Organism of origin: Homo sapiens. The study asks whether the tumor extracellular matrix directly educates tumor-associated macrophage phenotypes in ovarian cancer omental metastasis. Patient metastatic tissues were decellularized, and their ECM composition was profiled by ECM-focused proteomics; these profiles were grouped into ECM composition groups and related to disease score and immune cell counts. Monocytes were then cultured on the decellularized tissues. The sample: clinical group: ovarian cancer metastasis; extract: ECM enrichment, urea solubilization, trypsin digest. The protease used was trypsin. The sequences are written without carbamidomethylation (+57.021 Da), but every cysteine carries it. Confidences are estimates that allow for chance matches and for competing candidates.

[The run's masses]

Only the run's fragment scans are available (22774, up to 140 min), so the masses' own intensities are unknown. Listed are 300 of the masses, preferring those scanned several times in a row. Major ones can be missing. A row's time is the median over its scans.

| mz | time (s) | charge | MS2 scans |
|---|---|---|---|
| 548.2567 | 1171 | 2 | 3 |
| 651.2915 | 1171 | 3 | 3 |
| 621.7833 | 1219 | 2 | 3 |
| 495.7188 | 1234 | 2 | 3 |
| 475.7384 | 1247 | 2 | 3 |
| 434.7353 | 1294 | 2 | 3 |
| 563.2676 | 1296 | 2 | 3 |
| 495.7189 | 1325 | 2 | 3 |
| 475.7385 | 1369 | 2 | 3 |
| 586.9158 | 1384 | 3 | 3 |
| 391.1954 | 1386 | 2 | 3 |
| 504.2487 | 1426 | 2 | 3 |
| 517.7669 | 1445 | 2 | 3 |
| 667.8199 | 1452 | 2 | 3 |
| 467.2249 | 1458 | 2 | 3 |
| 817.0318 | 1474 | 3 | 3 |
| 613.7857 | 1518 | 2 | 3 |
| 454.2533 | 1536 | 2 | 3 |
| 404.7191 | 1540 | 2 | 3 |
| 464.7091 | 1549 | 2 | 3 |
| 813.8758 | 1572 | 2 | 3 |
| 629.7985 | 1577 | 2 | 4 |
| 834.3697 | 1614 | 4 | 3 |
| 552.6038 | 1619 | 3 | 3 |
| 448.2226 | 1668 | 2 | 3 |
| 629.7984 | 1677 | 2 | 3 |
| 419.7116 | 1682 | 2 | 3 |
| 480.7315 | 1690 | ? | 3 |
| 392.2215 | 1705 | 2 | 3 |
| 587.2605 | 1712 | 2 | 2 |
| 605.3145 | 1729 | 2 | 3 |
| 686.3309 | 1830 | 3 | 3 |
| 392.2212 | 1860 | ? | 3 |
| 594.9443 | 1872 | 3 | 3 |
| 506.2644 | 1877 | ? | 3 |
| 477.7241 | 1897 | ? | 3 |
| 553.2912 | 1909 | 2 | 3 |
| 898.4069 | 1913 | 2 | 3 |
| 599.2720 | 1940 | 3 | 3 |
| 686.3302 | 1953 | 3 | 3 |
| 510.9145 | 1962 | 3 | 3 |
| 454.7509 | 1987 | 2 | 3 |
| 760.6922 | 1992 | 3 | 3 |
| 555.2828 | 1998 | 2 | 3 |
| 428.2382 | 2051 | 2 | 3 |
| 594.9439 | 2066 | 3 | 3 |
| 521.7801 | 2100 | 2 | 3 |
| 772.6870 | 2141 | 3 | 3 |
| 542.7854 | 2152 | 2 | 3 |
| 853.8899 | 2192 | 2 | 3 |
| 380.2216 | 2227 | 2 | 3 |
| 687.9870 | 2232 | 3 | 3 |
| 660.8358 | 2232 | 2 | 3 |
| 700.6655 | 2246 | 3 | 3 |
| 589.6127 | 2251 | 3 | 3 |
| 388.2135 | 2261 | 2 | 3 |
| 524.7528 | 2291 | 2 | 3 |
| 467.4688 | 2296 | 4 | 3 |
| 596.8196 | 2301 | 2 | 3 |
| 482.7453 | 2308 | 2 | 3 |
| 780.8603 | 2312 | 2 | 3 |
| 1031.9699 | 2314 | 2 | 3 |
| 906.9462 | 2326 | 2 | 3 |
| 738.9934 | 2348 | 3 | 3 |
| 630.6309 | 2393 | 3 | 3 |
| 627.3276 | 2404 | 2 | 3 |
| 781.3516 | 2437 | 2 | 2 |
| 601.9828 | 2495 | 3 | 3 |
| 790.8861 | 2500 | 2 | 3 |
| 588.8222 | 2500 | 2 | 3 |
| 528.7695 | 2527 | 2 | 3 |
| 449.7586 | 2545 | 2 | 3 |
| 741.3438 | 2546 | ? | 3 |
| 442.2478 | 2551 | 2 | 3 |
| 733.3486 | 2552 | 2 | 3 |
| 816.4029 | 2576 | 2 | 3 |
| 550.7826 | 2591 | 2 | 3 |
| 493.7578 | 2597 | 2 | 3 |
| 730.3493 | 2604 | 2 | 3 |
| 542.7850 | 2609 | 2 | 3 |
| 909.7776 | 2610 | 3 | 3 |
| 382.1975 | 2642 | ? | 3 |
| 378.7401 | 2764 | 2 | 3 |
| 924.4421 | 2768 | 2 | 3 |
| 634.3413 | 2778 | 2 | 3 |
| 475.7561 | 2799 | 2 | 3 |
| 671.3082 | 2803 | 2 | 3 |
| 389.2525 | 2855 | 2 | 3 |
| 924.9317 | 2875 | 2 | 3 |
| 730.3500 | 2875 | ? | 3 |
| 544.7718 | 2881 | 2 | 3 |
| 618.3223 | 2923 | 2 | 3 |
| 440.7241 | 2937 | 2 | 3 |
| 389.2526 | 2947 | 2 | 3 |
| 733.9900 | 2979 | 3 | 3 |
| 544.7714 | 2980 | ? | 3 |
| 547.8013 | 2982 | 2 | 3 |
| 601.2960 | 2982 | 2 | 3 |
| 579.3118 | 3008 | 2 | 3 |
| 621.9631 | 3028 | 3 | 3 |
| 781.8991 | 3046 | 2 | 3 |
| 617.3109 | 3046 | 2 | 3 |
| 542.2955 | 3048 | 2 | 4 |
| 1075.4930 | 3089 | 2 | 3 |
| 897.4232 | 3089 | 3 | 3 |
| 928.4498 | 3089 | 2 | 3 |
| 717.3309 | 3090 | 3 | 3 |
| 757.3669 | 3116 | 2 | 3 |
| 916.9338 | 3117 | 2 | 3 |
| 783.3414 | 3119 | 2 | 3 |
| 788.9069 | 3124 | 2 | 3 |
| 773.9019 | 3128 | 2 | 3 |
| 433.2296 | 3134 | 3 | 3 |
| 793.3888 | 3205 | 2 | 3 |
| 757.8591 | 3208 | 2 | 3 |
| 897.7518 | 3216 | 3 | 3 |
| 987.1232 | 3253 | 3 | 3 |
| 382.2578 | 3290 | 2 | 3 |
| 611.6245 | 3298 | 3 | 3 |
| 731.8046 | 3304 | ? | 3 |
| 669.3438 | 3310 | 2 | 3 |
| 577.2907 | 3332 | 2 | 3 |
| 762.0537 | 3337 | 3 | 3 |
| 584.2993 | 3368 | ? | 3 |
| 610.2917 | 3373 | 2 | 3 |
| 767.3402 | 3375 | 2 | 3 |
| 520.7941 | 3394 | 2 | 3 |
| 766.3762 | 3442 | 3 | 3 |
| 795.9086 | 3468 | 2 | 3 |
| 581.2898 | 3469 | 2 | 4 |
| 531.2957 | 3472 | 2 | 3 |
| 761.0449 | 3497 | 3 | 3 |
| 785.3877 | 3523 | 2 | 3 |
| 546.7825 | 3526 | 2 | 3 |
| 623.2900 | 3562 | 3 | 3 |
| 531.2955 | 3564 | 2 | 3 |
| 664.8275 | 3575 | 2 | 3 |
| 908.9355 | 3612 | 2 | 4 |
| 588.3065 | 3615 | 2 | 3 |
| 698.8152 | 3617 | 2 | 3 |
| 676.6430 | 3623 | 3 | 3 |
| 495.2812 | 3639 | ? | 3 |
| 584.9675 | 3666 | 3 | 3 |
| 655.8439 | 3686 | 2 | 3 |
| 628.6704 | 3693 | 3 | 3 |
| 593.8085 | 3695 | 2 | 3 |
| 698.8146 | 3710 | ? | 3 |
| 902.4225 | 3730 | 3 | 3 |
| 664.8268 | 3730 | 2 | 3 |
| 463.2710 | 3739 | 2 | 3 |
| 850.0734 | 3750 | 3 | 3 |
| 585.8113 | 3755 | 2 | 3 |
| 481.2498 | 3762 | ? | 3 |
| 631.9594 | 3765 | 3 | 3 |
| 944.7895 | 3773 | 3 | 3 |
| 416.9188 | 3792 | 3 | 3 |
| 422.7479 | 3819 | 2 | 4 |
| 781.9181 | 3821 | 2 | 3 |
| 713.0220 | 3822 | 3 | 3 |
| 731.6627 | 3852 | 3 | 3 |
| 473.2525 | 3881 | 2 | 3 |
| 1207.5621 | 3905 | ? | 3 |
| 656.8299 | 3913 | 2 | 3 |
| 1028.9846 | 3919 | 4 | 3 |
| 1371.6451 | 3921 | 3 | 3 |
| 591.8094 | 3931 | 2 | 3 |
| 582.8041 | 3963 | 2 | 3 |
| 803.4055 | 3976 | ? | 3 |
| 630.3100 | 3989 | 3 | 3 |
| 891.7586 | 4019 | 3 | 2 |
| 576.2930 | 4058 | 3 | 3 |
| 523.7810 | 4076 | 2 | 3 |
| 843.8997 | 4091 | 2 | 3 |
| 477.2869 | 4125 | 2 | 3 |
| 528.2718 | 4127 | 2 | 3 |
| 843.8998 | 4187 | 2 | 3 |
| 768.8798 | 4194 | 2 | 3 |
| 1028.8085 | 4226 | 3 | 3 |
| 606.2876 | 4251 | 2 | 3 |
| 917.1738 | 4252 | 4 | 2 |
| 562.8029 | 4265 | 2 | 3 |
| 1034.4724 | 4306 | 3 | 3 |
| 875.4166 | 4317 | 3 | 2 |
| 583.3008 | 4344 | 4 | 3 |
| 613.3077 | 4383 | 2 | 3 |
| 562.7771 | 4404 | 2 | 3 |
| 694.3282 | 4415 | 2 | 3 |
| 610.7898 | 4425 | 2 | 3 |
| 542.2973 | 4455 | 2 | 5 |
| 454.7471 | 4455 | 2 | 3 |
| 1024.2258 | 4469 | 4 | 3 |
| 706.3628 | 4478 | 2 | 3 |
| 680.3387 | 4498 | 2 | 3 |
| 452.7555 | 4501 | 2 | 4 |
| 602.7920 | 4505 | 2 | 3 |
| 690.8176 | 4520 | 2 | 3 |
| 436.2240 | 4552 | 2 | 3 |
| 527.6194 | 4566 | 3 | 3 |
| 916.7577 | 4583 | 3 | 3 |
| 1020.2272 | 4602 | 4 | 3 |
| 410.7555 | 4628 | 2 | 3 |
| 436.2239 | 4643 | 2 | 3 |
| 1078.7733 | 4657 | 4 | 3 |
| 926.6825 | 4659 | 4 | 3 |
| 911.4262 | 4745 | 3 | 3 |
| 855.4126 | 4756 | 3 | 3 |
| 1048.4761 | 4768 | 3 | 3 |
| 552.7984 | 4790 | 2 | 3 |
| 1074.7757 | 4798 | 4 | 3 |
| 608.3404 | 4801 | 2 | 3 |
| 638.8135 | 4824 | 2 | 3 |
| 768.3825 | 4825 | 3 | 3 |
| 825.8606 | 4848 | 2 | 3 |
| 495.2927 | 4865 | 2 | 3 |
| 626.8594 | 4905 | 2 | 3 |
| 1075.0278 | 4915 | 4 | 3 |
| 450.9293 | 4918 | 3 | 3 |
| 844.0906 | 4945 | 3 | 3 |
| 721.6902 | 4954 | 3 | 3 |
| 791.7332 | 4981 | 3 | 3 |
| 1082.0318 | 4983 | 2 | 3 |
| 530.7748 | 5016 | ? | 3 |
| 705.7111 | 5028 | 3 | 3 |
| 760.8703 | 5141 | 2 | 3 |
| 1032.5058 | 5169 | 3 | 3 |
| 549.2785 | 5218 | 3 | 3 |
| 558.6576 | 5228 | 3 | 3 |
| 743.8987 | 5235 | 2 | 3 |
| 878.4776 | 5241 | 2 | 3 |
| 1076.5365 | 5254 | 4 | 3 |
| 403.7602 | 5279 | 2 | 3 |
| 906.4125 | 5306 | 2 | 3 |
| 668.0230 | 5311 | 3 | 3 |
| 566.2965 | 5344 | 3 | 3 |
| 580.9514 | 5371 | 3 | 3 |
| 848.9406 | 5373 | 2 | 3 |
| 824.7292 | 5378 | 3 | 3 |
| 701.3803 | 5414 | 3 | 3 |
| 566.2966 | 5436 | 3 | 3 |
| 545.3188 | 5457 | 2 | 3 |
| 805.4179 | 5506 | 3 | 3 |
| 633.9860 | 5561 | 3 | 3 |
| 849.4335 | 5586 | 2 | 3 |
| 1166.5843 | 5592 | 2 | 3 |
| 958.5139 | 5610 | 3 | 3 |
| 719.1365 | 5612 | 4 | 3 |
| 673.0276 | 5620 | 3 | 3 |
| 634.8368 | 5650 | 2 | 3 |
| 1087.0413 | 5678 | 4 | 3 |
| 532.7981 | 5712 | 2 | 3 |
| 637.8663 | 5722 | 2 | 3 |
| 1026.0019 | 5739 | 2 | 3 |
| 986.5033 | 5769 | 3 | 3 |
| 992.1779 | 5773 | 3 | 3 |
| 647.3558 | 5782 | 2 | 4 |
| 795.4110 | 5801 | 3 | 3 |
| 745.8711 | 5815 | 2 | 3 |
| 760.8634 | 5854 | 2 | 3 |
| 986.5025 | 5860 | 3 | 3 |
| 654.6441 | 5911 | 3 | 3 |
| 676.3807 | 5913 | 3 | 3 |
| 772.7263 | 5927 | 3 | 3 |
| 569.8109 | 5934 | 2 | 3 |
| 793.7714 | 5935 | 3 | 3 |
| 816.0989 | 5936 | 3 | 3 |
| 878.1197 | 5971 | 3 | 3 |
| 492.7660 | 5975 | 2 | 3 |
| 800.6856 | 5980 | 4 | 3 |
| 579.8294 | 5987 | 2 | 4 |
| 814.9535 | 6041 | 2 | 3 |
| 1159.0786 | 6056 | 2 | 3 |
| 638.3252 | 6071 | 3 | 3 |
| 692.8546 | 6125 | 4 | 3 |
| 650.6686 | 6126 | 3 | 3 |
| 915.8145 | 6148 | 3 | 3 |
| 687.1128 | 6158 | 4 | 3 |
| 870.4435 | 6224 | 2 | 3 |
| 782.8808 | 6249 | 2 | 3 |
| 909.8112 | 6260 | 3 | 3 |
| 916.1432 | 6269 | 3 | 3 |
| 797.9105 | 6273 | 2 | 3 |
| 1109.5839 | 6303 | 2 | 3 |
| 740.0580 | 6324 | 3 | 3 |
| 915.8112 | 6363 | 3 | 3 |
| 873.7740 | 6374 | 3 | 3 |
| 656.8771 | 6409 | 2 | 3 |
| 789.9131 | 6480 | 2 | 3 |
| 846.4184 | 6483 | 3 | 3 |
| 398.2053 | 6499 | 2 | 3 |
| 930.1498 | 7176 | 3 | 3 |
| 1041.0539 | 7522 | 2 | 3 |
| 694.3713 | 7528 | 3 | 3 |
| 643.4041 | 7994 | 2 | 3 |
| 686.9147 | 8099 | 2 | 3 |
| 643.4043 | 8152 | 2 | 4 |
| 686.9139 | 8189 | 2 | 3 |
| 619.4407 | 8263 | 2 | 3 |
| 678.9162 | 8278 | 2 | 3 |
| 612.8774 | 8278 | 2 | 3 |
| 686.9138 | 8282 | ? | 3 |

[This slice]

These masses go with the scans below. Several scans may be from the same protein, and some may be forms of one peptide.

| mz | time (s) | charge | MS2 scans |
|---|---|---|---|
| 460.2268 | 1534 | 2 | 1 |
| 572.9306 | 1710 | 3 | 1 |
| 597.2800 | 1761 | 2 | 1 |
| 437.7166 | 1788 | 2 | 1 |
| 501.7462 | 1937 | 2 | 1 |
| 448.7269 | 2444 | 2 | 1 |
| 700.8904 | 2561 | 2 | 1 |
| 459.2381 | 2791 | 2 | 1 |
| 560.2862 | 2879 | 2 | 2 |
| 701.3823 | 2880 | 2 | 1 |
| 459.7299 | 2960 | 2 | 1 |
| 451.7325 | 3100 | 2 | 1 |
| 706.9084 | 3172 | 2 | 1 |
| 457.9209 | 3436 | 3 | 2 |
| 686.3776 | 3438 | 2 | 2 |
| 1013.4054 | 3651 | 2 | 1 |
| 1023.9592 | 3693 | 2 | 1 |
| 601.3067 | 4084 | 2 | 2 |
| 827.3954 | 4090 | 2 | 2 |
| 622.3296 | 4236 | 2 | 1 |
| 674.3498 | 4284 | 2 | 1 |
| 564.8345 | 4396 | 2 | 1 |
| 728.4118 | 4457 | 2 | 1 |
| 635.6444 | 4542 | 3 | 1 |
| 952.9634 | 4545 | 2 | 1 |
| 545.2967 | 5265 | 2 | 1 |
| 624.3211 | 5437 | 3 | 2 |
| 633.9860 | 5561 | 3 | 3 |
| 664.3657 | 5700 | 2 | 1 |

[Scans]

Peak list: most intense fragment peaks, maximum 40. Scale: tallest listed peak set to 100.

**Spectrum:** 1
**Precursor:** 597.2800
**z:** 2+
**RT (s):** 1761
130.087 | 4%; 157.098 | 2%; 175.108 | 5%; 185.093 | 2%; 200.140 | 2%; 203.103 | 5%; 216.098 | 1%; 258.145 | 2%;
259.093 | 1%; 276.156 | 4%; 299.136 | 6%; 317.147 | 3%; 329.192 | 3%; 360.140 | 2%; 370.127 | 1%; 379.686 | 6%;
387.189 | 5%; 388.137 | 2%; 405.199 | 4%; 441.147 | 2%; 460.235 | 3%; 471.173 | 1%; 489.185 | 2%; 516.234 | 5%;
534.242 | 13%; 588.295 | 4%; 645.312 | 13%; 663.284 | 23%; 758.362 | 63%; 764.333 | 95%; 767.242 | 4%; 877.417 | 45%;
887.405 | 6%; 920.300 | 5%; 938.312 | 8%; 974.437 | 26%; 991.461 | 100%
Fragment ions: y_2 +EK 276.16, y_3 +E 405.20, y_4 +E 534.24, y_5 +E 663.28, y_6 +T 764.33, y_7 +L 877.42, y_8 +N 991.46, b_2 +TT 203.10, b_3 +N 317.15, y_1-NH3 130.09, y_2-H2O 258.15, y_3-H2O 387.19, y_4-H2O 516.23, y_8-NH3 974.44, b_2-H2O 185.09, b_3-H2O 299.14, a_2 175.11, int. TN 216.10, int. EE 259.09, int. TEE 360.14, int. EEE-H2O 370.13, int. EEE 388.14, int. TEEE 489.19
Possible sequences:
1) TTNLTEEEEK (0.99)
Protein: Myosin-9 (MYH9, P35579)

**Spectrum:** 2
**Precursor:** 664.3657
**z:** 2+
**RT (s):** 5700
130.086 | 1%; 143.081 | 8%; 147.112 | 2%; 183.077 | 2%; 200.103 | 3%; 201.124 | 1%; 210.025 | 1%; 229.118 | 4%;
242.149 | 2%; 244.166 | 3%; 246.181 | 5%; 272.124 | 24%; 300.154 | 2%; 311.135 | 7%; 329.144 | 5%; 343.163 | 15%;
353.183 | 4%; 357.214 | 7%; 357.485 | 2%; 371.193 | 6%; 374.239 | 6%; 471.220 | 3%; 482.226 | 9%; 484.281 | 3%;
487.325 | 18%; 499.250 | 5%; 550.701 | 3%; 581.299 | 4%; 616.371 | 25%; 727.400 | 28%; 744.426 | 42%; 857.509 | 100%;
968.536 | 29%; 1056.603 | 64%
Fragment ions: y_1 +K 147.11, y_2 +V 246.18, y_3 +Q 374.24, y_4 +L 487.33, y_5 +E 616.37, y_6 +Q 744.43, y_7 +L 857.51, y_9 +AQ 1056.60, b_1 +[Carbamyl]-V 143.08, b_2 +E 272.12, b_3 +A 343.16, b_4 +Q 471.22, y_1-NH3 130.09, y_3-NH3 357.21, y_6-NH3 727.40, y_8-NH3 968.54, y_8-H2O++ 484.28, int. AQ 200.10, int. QL 242.15, int. EAQ-H2O 311.14, int. EAQ 329.14, int. LQE-H2O 353.18, int. LQE 371.19, int. QLQE 499.25
Possible sequences:
1) [Carbamyl]-VEAQLQELQVK (0.85)
Protein: Myosin-9 (MYH9, P35579)

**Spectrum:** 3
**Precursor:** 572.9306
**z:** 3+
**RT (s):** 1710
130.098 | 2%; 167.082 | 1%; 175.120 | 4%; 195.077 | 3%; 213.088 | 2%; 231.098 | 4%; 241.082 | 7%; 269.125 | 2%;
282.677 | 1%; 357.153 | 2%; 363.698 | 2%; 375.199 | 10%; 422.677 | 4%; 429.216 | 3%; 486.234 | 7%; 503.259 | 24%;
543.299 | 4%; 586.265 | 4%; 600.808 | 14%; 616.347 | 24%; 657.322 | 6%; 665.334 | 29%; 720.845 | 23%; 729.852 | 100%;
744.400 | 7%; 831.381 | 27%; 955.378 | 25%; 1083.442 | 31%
Fragment ions: y_1 +R 175.12, y_3 +AE 375.20, y_4 +Q 503.26, y_5 +L 616.35, y_6 +Q 744.40, y_9++ +RGQ 543.30, y_10++ +D 600.81, y_11++ +E 665.33, y_12++ +E 729.85, y_4-NH3 486.23, y_6-H2O++ 363.70, y_12-H2O++ 720.85, b_2-H2O 241.08, b_8-H2O 955.38, b_9-H2O 1083.44, a_2 231.10
Possible sequences:
1) EEEEDRGQQLQAER (0.99)
Protein: Myosin-11 (MYH11, P35749)

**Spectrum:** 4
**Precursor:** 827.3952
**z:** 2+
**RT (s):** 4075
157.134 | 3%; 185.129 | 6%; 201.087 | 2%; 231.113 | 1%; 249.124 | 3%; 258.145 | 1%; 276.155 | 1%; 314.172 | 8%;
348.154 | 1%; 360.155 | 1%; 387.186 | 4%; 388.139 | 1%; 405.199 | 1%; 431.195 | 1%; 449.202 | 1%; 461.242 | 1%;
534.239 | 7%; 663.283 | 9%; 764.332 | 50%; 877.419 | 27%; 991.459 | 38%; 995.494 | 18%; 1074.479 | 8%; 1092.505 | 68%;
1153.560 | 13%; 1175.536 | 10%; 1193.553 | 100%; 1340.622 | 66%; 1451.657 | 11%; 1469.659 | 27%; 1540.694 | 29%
Against scan 1, this peptide measures about 460.23 Da heavier. Shared peaks include that scan's y_2, y_3, y_4, y_5, y_6, y_7 and y_8.
Fragment ions: y_2 +EK 276.16, y_3 +E 405.20, y_4 +E 534.24, y_5 +E 663.28, y_6 +T 764.33, y_7 +L 877.42, y_8 +N 991.46, y_9 +T 1092.51, y_10 +T 1193.55, y_11 +F 1340.62, y_12 +E 1469.66, y_13 +A 1540.69, b_2 +IA 185.13, b_3 +E 314.17, b_4 +F 461.24, y_2-H2O 258.15, y_3-H2O 387.19, y_10-H2O 1175.54, y_12-H2O 1451.66, a_2 157.13, int. AE 201.09, int. FT-H2O 231.11, int. FT 249.12, int. AEF 348.15, int. AEFT 449.20
Possible sequences:
1) IAEFTTNLTEEEEK (0.99)
Protein: Myosin-9 (MYH9, P35579)

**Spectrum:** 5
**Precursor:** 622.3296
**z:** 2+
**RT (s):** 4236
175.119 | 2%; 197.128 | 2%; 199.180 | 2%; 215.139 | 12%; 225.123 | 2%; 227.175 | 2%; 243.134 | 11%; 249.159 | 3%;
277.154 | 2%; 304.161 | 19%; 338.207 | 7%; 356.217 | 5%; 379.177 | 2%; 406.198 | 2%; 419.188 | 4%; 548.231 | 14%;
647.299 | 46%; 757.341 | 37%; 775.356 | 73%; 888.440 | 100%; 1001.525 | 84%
Fragment ions: y_1 +R 175.12, y_2 +E 304.16, y_3 +D 419.19, y_4 +E 548.23, y_5 +V 647.30, y_6 +Q 775.36, y_7 +L 888.44, y_8 +L 1001.53, b_2 +EI 243.13, b_3 +L 356.22, y_6-H2O 757.34, y_6-H2O++ 379.18, b_2-H2O 225.12, b_3-H2O 338.21, a_2 215.14, int. IL-CO 199.18, int. IL 227.18
Possible sequences:
1) EILLQVEDER (0.99)
Protein: Myosin-11 (MYH11, P35749)

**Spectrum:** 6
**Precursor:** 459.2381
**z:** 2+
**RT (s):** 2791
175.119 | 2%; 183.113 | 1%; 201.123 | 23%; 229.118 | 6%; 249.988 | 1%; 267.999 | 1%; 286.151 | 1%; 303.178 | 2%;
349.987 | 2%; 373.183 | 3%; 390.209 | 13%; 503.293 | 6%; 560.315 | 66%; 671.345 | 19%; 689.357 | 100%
Fragment ions: y_1 +R 175.12, y_2 +Q 303.18, y_3 +S 390.21, y_4 +L 503.29, y_5 +G 560.32, y_6 +E 689.36, b_2 +DL 229.12, y_2-NH3 286.15, y_3-NH3 373.18, y_6-H2O 671.35, a_2 201.12
Possible sequences:
1) DLEGLSQR (0.99)
Protein: Myosin-9 (MYH9, P35579)

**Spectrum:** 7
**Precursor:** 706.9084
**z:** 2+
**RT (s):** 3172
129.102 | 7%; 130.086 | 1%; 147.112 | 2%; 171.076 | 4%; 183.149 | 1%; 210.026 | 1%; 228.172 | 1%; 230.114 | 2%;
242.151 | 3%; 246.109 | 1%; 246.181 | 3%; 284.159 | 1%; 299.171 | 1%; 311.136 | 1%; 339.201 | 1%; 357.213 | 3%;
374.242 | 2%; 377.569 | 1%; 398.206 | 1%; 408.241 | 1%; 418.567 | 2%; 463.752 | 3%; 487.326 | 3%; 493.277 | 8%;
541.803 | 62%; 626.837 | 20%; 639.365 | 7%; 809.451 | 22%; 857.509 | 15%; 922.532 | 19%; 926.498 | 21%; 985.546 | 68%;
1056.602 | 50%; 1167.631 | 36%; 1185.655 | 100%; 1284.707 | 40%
Relative to scan 2, the neutral mass is about 85.09 Da heavier. Shared peaks include scan 2's y_1, y_2, y_3, y_4, y_7 and y_9. Shifted by that mass: scan 2's b_1 to 228.17 (b_2 here), b_2 to 357.21 (b_3 here).
Fragment ions: y_1 +K 147.11, y_2 +V 246.18, y_3 +Q 374.24, y_4 +L 487.33, y_7 +LQE 857.51, y_9 +AQ 1056.60, y_10 +E 1185.66, y_11 +V 1284.71, b_2 +KV 228.17, b_3 +E 357.21, b_8 926.50, b_8++ 463.75, b_10 +LQ 1167.63, y_1-H2O 129.10, y_1-NH3 130.09, b_3-H2O 339.20, int. QL 242.15
Possible sequences:
1) KVEAQLQELQVK (0.99)
Protein: Myosin-9 (MYH9, P35579)

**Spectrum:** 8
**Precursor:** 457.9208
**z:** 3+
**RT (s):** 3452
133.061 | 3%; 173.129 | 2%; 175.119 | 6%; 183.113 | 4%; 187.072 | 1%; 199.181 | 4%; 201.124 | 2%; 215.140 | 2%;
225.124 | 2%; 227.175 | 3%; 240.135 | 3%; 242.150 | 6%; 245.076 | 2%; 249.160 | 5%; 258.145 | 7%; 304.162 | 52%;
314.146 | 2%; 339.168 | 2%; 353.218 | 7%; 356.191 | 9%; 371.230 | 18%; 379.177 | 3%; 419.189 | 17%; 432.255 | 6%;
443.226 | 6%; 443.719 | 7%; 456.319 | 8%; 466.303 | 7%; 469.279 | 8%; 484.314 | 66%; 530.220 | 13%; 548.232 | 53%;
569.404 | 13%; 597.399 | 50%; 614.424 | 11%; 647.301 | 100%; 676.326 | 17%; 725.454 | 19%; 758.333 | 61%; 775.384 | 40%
Relative to scan 5, the neutral mass is about 128.10 Da heavier. Recurring here: that scan's y_1, y_2, y_3, y_4 and y_5. Moved by the same mass: scan 5's b_2 to 371.23 (b_3 here), b_3 to 484.31 (b_4 here).
Fragment ions: y_1 +R 175.12, y_2 +E 304.16, y_3 +D 419.19, y_4 +E 548.23, y_5 +V 647.30, b_2 +KE 258.15, b_3 +I 371.23, b_4 +L 484.31, b_5 +L 597.40, b_6 +Q 725.45, y_4-H2O 530.22, y_6-NH3 758.33, y_6-H2O++ 379.18, b_2-H2O 240.14, b_3-H2O 353.22, b_4-H2O 466.30, a_4 456.32, a_5 569.40, int. IL-CO 199.18, int. IL 227.18, int. LQ 242.15, int. ED 245.08
Possible sequences:
1) KEILLQVEDER (0.99)
Protein: Myosin-11 (MYH11, P35749)

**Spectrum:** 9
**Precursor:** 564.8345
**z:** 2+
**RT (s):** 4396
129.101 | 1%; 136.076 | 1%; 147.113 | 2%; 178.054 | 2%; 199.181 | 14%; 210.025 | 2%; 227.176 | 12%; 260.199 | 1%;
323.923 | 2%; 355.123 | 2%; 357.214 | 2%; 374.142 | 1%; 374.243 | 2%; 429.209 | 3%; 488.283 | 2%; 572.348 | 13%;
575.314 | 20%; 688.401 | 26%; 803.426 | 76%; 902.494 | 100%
Fragment ions: y_1 +K 147.11, y_2 +L 260.20, y_3 +N 374.24, y_4 +N 488.28, y_5 +S 575.31, y_6 +I 688.40, y_7 +D 803.43, y_8 +V 902.49, b_2 +IL 227.18, y_1-H2O 129.10, y_3-NH3 357.21, a_2 199.18, int. ISNN 429.21
Possible sequences:
1) ILVDISNNLK (0.99)
Protein: Metalloreductase STEAP4 (STEAP4, Q687X5)

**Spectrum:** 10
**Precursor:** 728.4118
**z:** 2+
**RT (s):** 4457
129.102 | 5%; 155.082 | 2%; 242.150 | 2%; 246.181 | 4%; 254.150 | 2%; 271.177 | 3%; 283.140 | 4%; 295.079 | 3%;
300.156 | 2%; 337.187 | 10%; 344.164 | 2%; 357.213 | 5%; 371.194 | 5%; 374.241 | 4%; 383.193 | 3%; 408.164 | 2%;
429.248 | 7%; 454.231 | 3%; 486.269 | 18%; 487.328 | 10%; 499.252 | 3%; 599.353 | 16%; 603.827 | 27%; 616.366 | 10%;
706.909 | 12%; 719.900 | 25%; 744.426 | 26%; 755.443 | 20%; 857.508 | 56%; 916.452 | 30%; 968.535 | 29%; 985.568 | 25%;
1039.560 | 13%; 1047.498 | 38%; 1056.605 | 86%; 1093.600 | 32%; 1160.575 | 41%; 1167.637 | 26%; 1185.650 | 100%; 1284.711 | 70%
Against scan 7, the neutral mass is about 43.01 Da heavier. The peaks in common include that scan's y_2, y_3, y_4, y_7, y_9, y_10 and y_11. Moved by the same mass: that scan's b_2 to 271.18.
Fragment ions: y_2 +VK 246.18, y_3 +Q 374.24, y_4 +L 487.33, y_5 +E 616.37, y_6 +Q 744.43, y_7 +L 857.51, y_8 +Q 985.57, y_9 +A 1056.61, y_10 +E 1185.65, y_11 +V 1284.71, b_2 +[Carbamyl]-KV 271.18, y_1-H2O 129.10, y_3-NH3 357.21, y_8-NH3 968.54, y_10-H2O 1167.64, b_2-NH3 254.15, b_3-NH3 383.19, b_4-NH3 454.23, prec-NH3++ 719.90, int. QL 242.15, int. VEA 300.16, int. LQE 371.19, int. QLQE 499.25
Possible sequences:
1) [Carbamyl]-KVEAQLQELQVK (0.90)
Protein: Myosin-9 (MYH9, P35579)

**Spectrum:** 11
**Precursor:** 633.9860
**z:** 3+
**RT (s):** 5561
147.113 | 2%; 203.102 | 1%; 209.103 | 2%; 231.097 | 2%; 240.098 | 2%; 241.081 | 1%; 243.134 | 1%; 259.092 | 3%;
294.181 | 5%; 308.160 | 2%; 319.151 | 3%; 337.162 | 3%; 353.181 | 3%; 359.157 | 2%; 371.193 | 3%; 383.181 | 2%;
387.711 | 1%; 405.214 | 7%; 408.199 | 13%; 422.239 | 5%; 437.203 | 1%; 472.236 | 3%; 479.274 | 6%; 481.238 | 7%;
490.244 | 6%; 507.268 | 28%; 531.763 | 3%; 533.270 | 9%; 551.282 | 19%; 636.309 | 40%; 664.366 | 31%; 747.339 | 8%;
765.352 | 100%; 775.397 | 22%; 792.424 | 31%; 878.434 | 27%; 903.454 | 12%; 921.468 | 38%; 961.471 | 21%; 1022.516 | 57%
Fragment ions: y_1 +K 147.11, y_2 +F 294.18, y_3 +Q 422.24, y_4 +E 551.28, y_5 +L 664.37, y_6 +Q 792.42, y_7 +E 921.47, y_8 +T 1022.52, b_2 +HA 209.10, b_3 +Q 337.16, b_4 +A 408.20, b_5 +V 507.27, b_6 +E 636.31, b_7 +E 765.35, b_7++ 383.18, b_8 +L 878.43, b_9++ +T 490.24, y_3-NH3 405.21, y_4-H2O 533.27, y_6-NH3 775.40, y_6-H2O++ 387.71, y_7-H2O 903.45, b_3-H2O 319.15, b_7-H2O 747.34, b_9-H2O 961.47, b_9-H2O++ 481.24, a_5 479.27, int. TE-CO 203.10, int. TE 231.10, int. EE-H2O 241.08, int. EL 243.13, int. EE 259.09, int. EQL-H2O 353.18, int. TEQ 359.16, int. EQL 371.19
Possible sequences:
1) HAQAVEELTEQLEQFK (0.99)
Protein: Myosin-11 (MYH11, P35749)

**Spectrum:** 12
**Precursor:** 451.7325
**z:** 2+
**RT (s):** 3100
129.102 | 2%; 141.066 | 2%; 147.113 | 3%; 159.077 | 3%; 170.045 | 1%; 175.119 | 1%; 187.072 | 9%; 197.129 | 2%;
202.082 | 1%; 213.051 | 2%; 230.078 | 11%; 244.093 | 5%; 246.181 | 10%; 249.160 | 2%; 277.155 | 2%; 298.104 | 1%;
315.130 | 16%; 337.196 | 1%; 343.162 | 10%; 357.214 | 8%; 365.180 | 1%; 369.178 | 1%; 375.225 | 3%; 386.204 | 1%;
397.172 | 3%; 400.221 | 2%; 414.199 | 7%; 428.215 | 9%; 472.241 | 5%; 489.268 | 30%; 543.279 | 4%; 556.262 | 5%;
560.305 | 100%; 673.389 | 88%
Fragment ions: y_1 +K 147.11, y_2 +V 246.18, y_3 +E 375.23, y_4 +N 489.27, y_5 +A 560.31, y_6 +L 673.39, y_6++ 337.20, b_2 +[Carbamyl]-GE 230.08, b_3 +L 343.16, b_4 +A 414.20, y_1-H2O 129.10, y_3-H2O 357.21, y_4-NH3 472.24, y_5-NH3 543.28, a_2 202.08, a_4 386.20, int. NE 244.09, int. ANE 315.13, int. ELAN 428.22
Possible sequences:
1) [Carbamyl]-GELANEVK (0.85)
Protein: Myosin-9 (MYH9, P35579)

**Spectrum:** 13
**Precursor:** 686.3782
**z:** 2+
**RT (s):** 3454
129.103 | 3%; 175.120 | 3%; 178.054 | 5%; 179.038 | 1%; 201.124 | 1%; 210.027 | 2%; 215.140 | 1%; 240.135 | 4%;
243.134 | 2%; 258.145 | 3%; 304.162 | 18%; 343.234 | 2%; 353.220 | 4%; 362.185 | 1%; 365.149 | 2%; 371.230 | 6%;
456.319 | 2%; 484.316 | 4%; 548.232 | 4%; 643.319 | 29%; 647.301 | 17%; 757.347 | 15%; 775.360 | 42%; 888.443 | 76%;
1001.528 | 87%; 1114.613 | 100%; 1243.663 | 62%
The same neutral mass as scan 8, in a different charge state and at about the same time. Shared peaks include that scan's b_2, b_3, b_4, y_1, y_2, y_4 and y_5.
Fragment ions: y_1 +R 175.12, y_2 +E 304.16, y_4 +ED 548.23, y_5 +V 647.30, y_6 +Q 775.36, y_7 +L 888.44, y_8 +L 1001.53, y_9 +I 1114.61, y_10 +E 1243.66, b_2 +KE 258.15, b_3 +I 371.23, b_4 +L 484.32, y_6-H2O 757.35, b_2-H2O 240.14, b_3-H2O 353.22, a_3 343.23, a_4 456.32, int. EI-CO 215.14, int. EI 243.13
Possible sequences:
1) KEILLQVEDER (0.99)
Protein: Myosin-11 (MYH11, P35749)

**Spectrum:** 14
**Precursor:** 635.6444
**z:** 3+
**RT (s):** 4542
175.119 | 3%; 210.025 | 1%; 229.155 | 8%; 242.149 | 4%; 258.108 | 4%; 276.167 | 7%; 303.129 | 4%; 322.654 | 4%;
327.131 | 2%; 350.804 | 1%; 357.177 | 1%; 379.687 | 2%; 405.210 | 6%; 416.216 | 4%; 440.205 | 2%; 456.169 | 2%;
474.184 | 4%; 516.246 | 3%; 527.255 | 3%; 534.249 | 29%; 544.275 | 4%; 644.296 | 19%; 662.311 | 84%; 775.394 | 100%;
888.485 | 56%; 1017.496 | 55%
Fragment ions: y_1 +R 175.12, y_2 +T 276.17, y_3 +E 405.21, y_4 +E 534.25, y_5 +Q 662.31, y_6 +L 775.39, y_7 +L 888.49, b_3 +SSQ 303.13, b_4 +L 416.22, b_5 +Q 544.28, y_4-H2O 516.25, y_5-H2O 644.30, y_5-H2O++ 322.65, y_6-NH3++ 379.69, int. QL 242.15, int. QE 258.11, int. LQD 357.18, int. DTQE 474.18
Possible sequences:
1) SSQLQDTQELLQEETR (0.99)
Protein: Myosin-11 (MYH11, P35749)

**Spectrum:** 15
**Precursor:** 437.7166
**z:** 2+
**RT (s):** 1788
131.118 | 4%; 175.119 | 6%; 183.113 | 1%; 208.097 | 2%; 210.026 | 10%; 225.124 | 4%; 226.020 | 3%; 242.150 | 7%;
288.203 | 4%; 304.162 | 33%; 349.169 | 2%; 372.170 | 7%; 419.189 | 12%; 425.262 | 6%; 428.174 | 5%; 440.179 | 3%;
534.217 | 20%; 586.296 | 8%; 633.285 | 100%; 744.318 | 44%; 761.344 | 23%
Fragment ions: y_1 +R 175.12, y_2 +E 304.16, y_3 +D 419.19, y_4 +D 534.22, y_5 +V 633.29, y_6 +Q 761.34, b_2 +LQ 242.15, y_6-NH3 744.32, y_6-H2O++ 372.17, b_2-NH3 225.12
Possible sequences:
1) LQVDDER (0.99)
Protein: Myosin-9 (MYH9, P35579)

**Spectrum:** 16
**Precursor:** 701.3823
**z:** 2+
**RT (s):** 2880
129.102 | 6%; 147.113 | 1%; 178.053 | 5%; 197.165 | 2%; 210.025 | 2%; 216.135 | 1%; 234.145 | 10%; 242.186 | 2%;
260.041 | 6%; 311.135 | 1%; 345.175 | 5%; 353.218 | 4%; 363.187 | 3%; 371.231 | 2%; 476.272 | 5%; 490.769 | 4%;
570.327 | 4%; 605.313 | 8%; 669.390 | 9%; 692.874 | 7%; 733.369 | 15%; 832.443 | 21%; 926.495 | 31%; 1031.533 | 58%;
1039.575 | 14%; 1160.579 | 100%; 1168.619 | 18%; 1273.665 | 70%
Fragment ions: y_1 +K 147.11, y_2 +S 234.15, y_3 +Q[Deamidated] 363.19, y_4 +L 476.27, y_5 +E 605.31, y_6 +Q 733.37, y_7 +V 832.44, y_9 +AQ 1031.53, y_10 +E 1160.58, y_11 +L 1273.67, b_2 +KL 242.19, b_3 +E 371.23, b_5 +AQ 570.33, b_6 +V 669.39, b_8 +QE 926.50, b_9 +L 1039.58, b_10 +Q[Deamidated] 1168.62, y_1-H2O 129.10, y_2-H2O 216.14, y_3-H2O 345.18, b_3-H2O 353.22, prec-NH3++ 692.87
Possible sequences:
1) KLEAQVQELQ[Deamidated]SK (0.99)
Protein: Myosin-11 (MYH11, P35749)

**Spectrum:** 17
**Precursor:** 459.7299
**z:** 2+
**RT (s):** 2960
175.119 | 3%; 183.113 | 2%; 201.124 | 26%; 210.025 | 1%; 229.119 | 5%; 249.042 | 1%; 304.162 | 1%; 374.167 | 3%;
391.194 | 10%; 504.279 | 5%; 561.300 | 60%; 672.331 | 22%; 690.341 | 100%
Compared with scan 6, the neutral mass is about 0.98 Da heavier. Recurring here: scan 6's b_2 and y_1. Shifted by that mass: that scan's y_2 to 304.16, y_3 to 391.19, y_4 to 504.28, y_5 to 561.30, y_6 to 690.34.
Fragment ions: y_1 +R 175.12, y_2 +Q[Deamidated] 304.16, y_3 +S 391.19, y_4 +L 504.28, y_5 +G 561.30, y_6 +E 690.34, b_2 +DL 229.12, y_3-NH3 374.17, y_6-H2O 672.33, a_2 201.12
Possible sequences:
1) DLEGLSQ[Deamidated]R (0.99)
Protein: Myosin-9 (MYH9, P35579)

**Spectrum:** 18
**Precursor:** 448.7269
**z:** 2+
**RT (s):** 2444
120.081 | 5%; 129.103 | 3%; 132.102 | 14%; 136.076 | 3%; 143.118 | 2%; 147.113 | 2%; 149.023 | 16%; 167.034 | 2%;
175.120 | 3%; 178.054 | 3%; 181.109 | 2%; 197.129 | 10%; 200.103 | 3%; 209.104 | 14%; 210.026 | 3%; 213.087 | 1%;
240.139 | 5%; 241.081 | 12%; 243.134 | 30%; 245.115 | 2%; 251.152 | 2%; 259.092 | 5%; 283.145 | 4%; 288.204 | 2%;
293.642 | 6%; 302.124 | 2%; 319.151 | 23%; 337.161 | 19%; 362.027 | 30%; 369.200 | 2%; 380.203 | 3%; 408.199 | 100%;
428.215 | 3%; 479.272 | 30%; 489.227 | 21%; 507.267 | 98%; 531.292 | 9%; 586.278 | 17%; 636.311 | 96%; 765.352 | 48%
Relative to scan 11, this peptide measures about 1003.50 Da lighter. The peaks in common include that scan's b_2, b_3, b_4, b_5, b_6 and b_7.
Fragment ions: y_1 +L 132.10, b_2 +HA 209.10, b_3 +Q 337.16, b_4 +A 408.20, b_5 +V 507.27, b_6 +E 636.31, b_7 +E 765.35, y_2-H2O 243.13, b_3-H2O 319.15, a_2 181.11, a_4 380.20, a_5 479.27, int. AQ 200.10, int. EE-H2O 241.08, int. EE 259.09, int. QAVE 428.22
Possible sequences:
1) HAQAVEEL (0.99)
Protein: Myosin-11 (MYH11, P35749)

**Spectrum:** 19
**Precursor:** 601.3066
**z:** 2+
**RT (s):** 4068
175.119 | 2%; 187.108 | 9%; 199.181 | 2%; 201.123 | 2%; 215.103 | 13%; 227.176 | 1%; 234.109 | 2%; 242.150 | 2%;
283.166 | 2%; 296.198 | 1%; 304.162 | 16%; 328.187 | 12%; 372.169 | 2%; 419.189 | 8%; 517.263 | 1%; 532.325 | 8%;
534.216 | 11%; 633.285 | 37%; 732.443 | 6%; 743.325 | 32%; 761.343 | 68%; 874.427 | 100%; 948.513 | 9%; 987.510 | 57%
Compared with scan 15, this peptide measures about 327.18 Da heavier. Recurring here: scan 15's y_1, y_2, y_3, y_4, y_5 and y_6.
Fragment ions: y_1 +R 175.12, y_2 +E 304.16, y_3 +D 419.19, y_4 +D 534.22, y_5 +V 633.29, y_6 +Q 761.34, y_7 +L 874.43, y_8 +L 987.51, b_2 +DV 215.10, b_3 +L 328.19, y_6-H2O++ 372.17, a_2 187.11, int. LL-CO 199.18, int. LL 227.18, int. LQ 242.15
Possible sequences:
1) DVLLQVDDER (0.99)
Protein: Myosin-9 (MYH9, P35579)

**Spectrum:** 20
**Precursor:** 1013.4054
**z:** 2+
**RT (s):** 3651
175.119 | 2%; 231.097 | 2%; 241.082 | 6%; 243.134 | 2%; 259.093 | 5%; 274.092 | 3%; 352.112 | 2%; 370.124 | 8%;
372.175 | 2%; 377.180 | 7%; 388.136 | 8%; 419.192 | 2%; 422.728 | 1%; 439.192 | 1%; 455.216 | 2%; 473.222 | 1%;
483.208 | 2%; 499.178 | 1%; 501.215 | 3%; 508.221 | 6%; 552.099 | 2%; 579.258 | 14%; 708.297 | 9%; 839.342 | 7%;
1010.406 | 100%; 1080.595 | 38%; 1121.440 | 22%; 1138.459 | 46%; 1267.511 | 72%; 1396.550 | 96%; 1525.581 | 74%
Fragment ions: y_1 +R 175.12, y_3 +SD 377.18, y_4 +M 508.22, y_5 +A 579.26, y_6 +E 708.30, y_7 +M 839.34, y_9 +GN 1010.41, y_10 +Q 1138.46, y_11 +E 1267.51, y_12 +E 1396.55, y_13 +E 1525.58, b_2 +EE 259.09, b_3 +E 388.14, b_4 +L 501.22, y_10-NH3 1121.44, b_2-H2O 241.08, b_3-H2O 370.12, b_4-H2O 483.21, a_2 231.10, a_4 473.22, int. EL 243.13, int. EEL 372.18
Possible sequences:
1) EEELEEEQGNMEAMSDR (0.99)
Protein: Myosin-11 (MYH11, P35749)

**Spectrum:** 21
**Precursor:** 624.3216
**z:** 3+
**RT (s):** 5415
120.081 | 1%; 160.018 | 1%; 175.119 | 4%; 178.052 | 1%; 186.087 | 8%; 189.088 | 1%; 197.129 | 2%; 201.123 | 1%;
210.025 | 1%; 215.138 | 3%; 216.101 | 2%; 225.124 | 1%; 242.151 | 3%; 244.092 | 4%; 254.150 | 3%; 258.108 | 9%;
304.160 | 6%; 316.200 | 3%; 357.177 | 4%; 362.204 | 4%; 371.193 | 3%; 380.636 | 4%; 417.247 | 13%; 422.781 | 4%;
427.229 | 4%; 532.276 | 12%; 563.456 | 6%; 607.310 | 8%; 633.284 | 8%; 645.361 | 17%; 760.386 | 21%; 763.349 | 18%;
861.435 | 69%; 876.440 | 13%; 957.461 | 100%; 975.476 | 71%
Fragment ions: y_1 +R 175.12, y_2 +E 304.16, y_3 +L 417.25, y_4 +N[Deamidated] 532.28, y_5 +L 645.36, y_6 +D 760.39, y_7 +T 861.44, y_8 +N 975.48, b_2 +AN 186.09, b_4 +LQ 427.23, y_8-H2O 957.46, int. NT 216.10, int. LQ 242.15, int. DQ 244.09, int. QID 357.18
Possible sequences:
1) ANLQIDQINTDLN[Deamidated]LER (0.99)
Protein: Myosin-9 (MYH9, P35579)

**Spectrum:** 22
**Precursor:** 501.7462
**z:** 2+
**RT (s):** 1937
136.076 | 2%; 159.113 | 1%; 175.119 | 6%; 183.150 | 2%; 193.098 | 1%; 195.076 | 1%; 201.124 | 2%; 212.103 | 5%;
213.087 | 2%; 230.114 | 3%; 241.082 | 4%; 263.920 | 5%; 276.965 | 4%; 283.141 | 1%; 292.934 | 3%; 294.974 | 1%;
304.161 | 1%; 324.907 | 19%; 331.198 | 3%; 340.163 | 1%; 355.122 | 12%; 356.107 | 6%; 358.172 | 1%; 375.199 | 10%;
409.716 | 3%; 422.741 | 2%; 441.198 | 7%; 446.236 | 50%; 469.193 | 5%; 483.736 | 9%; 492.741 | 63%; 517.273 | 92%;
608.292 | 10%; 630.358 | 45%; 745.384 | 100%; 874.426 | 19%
Fragment ions: y_1 +R 175.12, y_2 +E 304.16, y_3 +A 375.20, y_4 +A 446.24, y_5 +A 517.27, y_6 +L 630.36, y_7 +D 745.38, y_8 +E 874.43, y_3-NH3 358.17, b_2-NH3 241.08, b_3-H2O 355.12, b_3-NH3 356.11, b_4-NH3 469.19, a_2 230.11, prec-H2O++ 492.74
Possible sequences:
1) QEDLAAAER (0.99)
Protein: Myosin-11 (MYH11, P35749)

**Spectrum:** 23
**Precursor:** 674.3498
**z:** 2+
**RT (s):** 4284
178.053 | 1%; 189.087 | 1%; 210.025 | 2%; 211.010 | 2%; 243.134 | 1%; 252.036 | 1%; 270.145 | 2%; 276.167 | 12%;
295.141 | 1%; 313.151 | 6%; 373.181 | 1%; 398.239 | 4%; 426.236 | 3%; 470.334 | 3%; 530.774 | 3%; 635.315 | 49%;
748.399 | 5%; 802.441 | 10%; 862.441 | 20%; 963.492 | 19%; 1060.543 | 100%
Fragment ions: y_2 +TR 276.17, y_5 +PFD 635.32, y_6 +I 748.40, y_7 +N 862.44, y_8 +T 963.49, y_9 +P 1060.54, y_9++ 530.77, b_2 +TS 189.09, y_3-H2O 373.18, b_3-H2O 270.15, int. PTN-H2O 295.14, int. PTN 313.15, int. PTNI 426.24
Possible sequences:
1) TSVPTNIPFDTR (0.99)
Protein: Asporin (ASPN, Q9BXN1)

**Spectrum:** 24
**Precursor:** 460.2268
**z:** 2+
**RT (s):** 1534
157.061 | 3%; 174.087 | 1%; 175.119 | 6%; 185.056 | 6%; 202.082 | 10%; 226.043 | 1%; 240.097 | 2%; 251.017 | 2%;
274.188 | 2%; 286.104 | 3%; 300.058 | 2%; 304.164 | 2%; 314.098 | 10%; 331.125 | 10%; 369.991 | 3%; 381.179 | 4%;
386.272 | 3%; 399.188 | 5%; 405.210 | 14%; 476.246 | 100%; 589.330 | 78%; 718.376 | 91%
Fragment ions: y_1 +R 175.12, y_2 +E 304.16, y_3 +T 405.21, y_4 +A 476.25, y_5 +L 589.33, y_6 +E 718.38, b_2 +SN 202.08, b_3 +E 331.13, b_2-NH3 185.06, b_3-NH3 314.10, a_2 174.09
Possible sequences:
1) SNELATER (0.99)
Protein: Myosin-11 (MYH11, P35749)

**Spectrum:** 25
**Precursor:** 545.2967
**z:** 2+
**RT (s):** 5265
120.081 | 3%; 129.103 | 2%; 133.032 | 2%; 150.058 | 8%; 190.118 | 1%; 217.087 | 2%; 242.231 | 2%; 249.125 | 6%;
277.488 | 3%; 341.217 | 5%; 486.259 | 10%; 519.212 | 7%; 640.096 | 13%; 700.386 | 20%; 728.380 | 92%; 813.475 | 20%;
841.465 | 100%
Fragment ions: y_1 +M 150.06, y_2 +V 249.13, b_4 486.26, b_6 +EI 728.38, b_7 +L 841.47, a_6 700.39, a_7 813.48
Possible sequences:
1) KLEDEILVM (0.99)
Protein: Myosin-11 (MYH11, P35749)

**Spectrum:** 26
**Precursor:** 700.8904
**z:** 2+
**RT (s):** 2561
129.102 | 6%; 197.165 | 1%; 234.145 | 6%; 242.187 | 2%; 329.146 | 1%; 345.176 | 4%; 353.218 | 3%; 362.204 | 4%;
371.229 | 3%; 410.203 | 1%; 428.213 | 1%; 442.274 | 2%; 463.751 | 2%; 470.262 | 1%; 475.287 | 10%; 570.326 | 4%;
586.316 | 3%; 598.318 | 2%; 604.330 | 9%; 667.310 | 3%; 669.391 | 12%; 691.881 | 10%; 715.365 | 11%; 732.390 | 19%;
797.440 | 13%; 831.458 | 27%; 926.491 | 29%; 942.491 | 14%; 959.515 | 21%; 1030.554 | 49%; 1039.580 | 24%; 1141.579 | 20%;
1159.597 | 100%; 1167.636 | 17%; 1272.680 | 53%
Compared with scan 16, this peptide measures about 0.98 Da lighter. Shared peaks include that scan's b_2, b_3, b_5, b_6, b_8, b_9 and y_2. Moved by the same mass: scan 16's b_10 to 1167.64, y_3 to 362.20, y_4 to 475.29, y_5 to 604.33, y_6 to 732.39.
Fragment ions: y_2 +SK 234.15, y_3 +Q 362.20, y_4 +L 475.29, y_5 +E 604.33, y_6 +Q 732.39, y_7 +V 831.46, y_8 +Q 959.52, y_9 +A 1030.55, y_10 +E 1159.60, y_11 +L 1272.68, b_2 +KL 242.19, b_3 +E 371.23, b_5 +AQ 570.33, b_6 +V 669.39, b_8 +QE 926.49, b_8++ 463.75, b_9 +L 1039.58, b_10 +Q 1167.64, y_1-H2O 129.10, y_3-NH3 345.18, y_5-H2O 586.32, y_6-NH3 715.37, y_8-NH3 942.49, y_10-H2O 1141.58, b_3-H2O 353.22, prec-H2O++ 691.88, int. EAQ 329.15, int. EAQV 428.21, int. VQEL 470.26
Possible sequences:
1) KLEAQVQELQSK (0.99)
Protein: Myosin-11 (MYH11, P35749)

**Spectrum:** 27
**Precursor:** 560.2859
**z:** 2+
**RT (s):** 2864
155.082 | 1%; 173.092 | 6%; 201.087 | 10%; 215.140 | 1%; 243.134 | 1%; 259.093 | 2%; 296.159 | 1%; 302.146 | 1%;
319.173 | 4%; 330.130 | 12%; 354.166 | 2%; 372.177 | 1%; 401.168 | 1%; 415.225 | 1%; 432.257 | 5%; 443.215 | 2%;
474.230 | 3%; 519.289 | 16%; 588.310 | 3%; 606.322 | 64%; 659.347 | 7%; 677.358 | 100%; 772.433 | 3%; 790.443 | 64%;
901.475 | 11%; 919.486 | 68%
Fragment ions: y_3 +SGR 319.17, y_4 +L 432.26, y_5 +S 519.29, y_6 +S 606.32, y_7 +A 677.36, y_8 +L 790.44, y_9 +E 919.49, b_2 +AE 201.09, b_3 +E 330.13, b_4 +L 443.22, y_3-NH3 302.15, y_6-H2O 588.31, y_7-H2O 659.35, y_8-H2O 772.43, y_9-H2O 901.48, a_2 173.09, int. EL-CO 215.14, int. EL 243.13, int. EE 259.09, int. EEL-H2O 354.17, int. EEL 372.18
Possible sequences:
1) AEELASSLSGR (0.99)
Protein: Myosin-11 (MYH11, P35749)

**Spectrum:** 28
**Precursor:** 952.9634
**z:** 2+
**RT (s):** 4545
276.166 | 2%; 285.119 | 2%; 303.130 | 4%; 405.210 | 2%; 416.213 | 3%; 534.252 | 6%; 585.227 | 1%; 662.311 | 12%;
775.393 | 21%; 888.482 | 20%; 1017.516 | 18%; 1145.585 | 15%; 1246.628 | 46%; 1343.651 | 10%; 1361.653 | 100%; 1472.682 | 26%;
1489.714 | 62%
The same neutral mass as scan 14, in a different charge state and at about the same time. Shared peaks include scan 14's b_3, b_4, y_2, y_3, y_4, y_5, y_6 and y_7.
Fragment ions: y_2 +TR 276.17, y_3 +E 405.21, y_4 +E 534.25, y_5 +Q 662.31, y_6 +L 775.39, y_7 +L 888.48, y_8 +E 1017.52, y_9 +Q 1145.59, y_10 +T 1246.63, y_11 +D 1361.65, y_12 +Q 1489.71, b_3 +SSQ 303.13, b_4 +L 416.21, y_11-H2O 1343.65, y_12-NH3 1472.68, b_3-H2O 285.12
Possible sequences:
1) SSQLQDTQELLQEETR (0.99)
Protein: Myosin-11 (MYH11, P35749)

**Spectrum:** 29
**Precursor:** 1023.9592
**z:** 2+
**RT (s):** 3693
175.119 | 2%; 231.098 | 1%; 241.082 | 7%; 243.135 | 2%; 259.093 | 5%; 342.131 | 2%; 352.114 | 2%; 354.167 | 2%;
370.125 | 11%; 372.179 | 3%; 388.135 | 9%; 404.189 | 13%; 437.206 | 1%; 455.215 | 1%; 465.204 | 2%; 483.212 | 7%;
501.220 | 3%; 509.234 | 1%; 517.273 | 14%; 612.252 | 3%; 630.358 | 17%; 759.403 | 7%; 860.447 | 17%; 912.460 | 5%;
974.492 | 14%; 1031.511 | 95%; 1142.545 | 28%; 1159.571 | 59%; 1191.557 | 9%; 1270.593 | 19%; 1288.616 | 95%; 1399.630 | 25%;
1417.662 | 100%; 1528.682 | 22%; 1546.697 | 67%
Fragment ions: y_1 +R 175.12, y_3 +ND 404.19, y_4 +I 517.27, y_5 +L 630.36, y_6 +E 759.40, y_7 +T 860.45, y_8 +N 974.49, y_9 +G 1031.51, y_10 +Q 1159.57, y_11 +E 1288.62, y_12 +E 1417.66, y_13 +E 1546.70, b_2 +EE 259.09, b_3 +E 388.14, b_4 +L 501.22, y_10-NH3 1142.55, y_11-H2O 1270.59, y_13-H2O 1528.68, b_2-H2O 241.08, b_3-H2O 370.13, b_4-H2O 483.21, b_5-H2O 612.25, a_2 231.10, int. EL 243.14, int. EEL-H2O 354.17, int. EEL 372.18
Possible sequences:
1) EEELEEEQGNTELINDR (0.99)
Protein: Myosin-9 (MYH9, P35579)

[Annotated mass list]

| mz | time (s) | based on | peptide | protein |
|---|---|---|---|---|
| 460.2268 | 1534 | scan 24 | SNELATER | MYH11 |
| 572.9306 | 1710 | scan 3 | EEEEDRGQQLQAER | MYH11 |
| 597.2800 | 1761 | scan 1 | TTNLTEEEEK | MYH9 |
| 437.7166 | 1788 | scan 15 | LQVDDER | MYH9 |
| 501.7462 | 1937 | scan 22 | QEDLAAAER | MYH11 |
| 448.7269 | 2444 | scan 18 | HAQAVEEL | MYH11 |
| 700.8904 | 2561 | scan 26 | KLEAQVQELQSK | MYH11 |
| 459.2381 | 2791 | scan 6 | DLEGLSQR | MYH9 |
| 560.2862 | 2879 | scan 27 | AEELASSLSGR | MYH11 |
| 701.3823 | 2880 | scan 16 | KLEAQVQELQ[Deamidated]SK | MYH11 |
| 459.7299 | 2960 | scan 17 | DLEGLSQ[Deamidated]R | MYH9 |
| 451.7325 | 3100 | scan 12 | [Carbamyl]-GELANEVK | MYH9 |
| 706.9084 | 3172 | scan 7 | KVEAQLQELQVK | MYH9 |
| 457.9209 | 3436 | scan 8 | KEILLQVEDER | MYH11 |
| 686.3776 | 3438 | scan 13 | KEILLQVEDER | MYH11 |
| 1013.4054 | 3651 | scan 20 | EEELEEEQGNMEAMSDR | MYH11 |
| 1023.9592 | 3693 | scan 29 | EEELEEEQGNTELINDR | MYH9 |
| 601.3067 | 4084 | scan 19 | DVLLQVDDER | MYH9 |
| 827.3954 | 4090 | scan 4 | IAEFTTNLTEEEEK | MYH9 |
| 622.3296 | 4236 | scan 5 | EILLQVEDER | MYH11 |
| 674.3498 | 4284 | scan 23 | TSVPTNIPFDTR | ASPN |
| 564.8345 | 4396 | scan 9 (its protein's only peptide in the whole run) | ILVDISNNLK | STEAP4 (rests on one peptide) |
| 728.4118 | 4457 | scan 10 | [Carbamyl]-KVEAQLQELQVK | MYH9 |
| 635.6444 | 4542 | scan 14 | SSQLQDTQELLQEETR | MYH11 |
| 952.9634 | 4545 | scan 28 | SSQLQDTQELLQEETR | MYH11 |
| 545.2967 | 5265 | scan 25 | KLEDEILVM | MYH11 |
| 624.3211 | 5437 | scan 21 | ANLQIDQINTDLN[Deamidated]LER | MYH9 |
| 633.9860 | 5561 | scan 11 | HAQAVEELTEQLEQFK | MYH11 |
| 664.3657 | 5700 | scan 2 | [Carbamyl]-VEAQLQELQVK | MYH9 |

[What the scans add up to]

- Scans 1, 2, 4, 6, 7, 10, 12, 15, 17, 19, 21 and 29: 10 peptides of Myosin-9 (MYH9, P35579). These scans cover residues 1001-1014, 1227-1234, 1249-1260, 1393-1400, 1735-1751, 1755-1770 and 1846-1855 of its 1960 residues.
- Scans 3, 5, 8, 11, 13, 14, 16, 18, 20, 22, 24, 25, 26, 27 and 28: 12 peptides of Myosin-11 (MYH11, P35749). These scans cover residues 932-945, 982-990, 1201-1216, 1256-1267, 1314-1329, 1693-1701, 1714-1724, 1742-1758, 1770-1777 and 1852-1862 of its 1972 residues.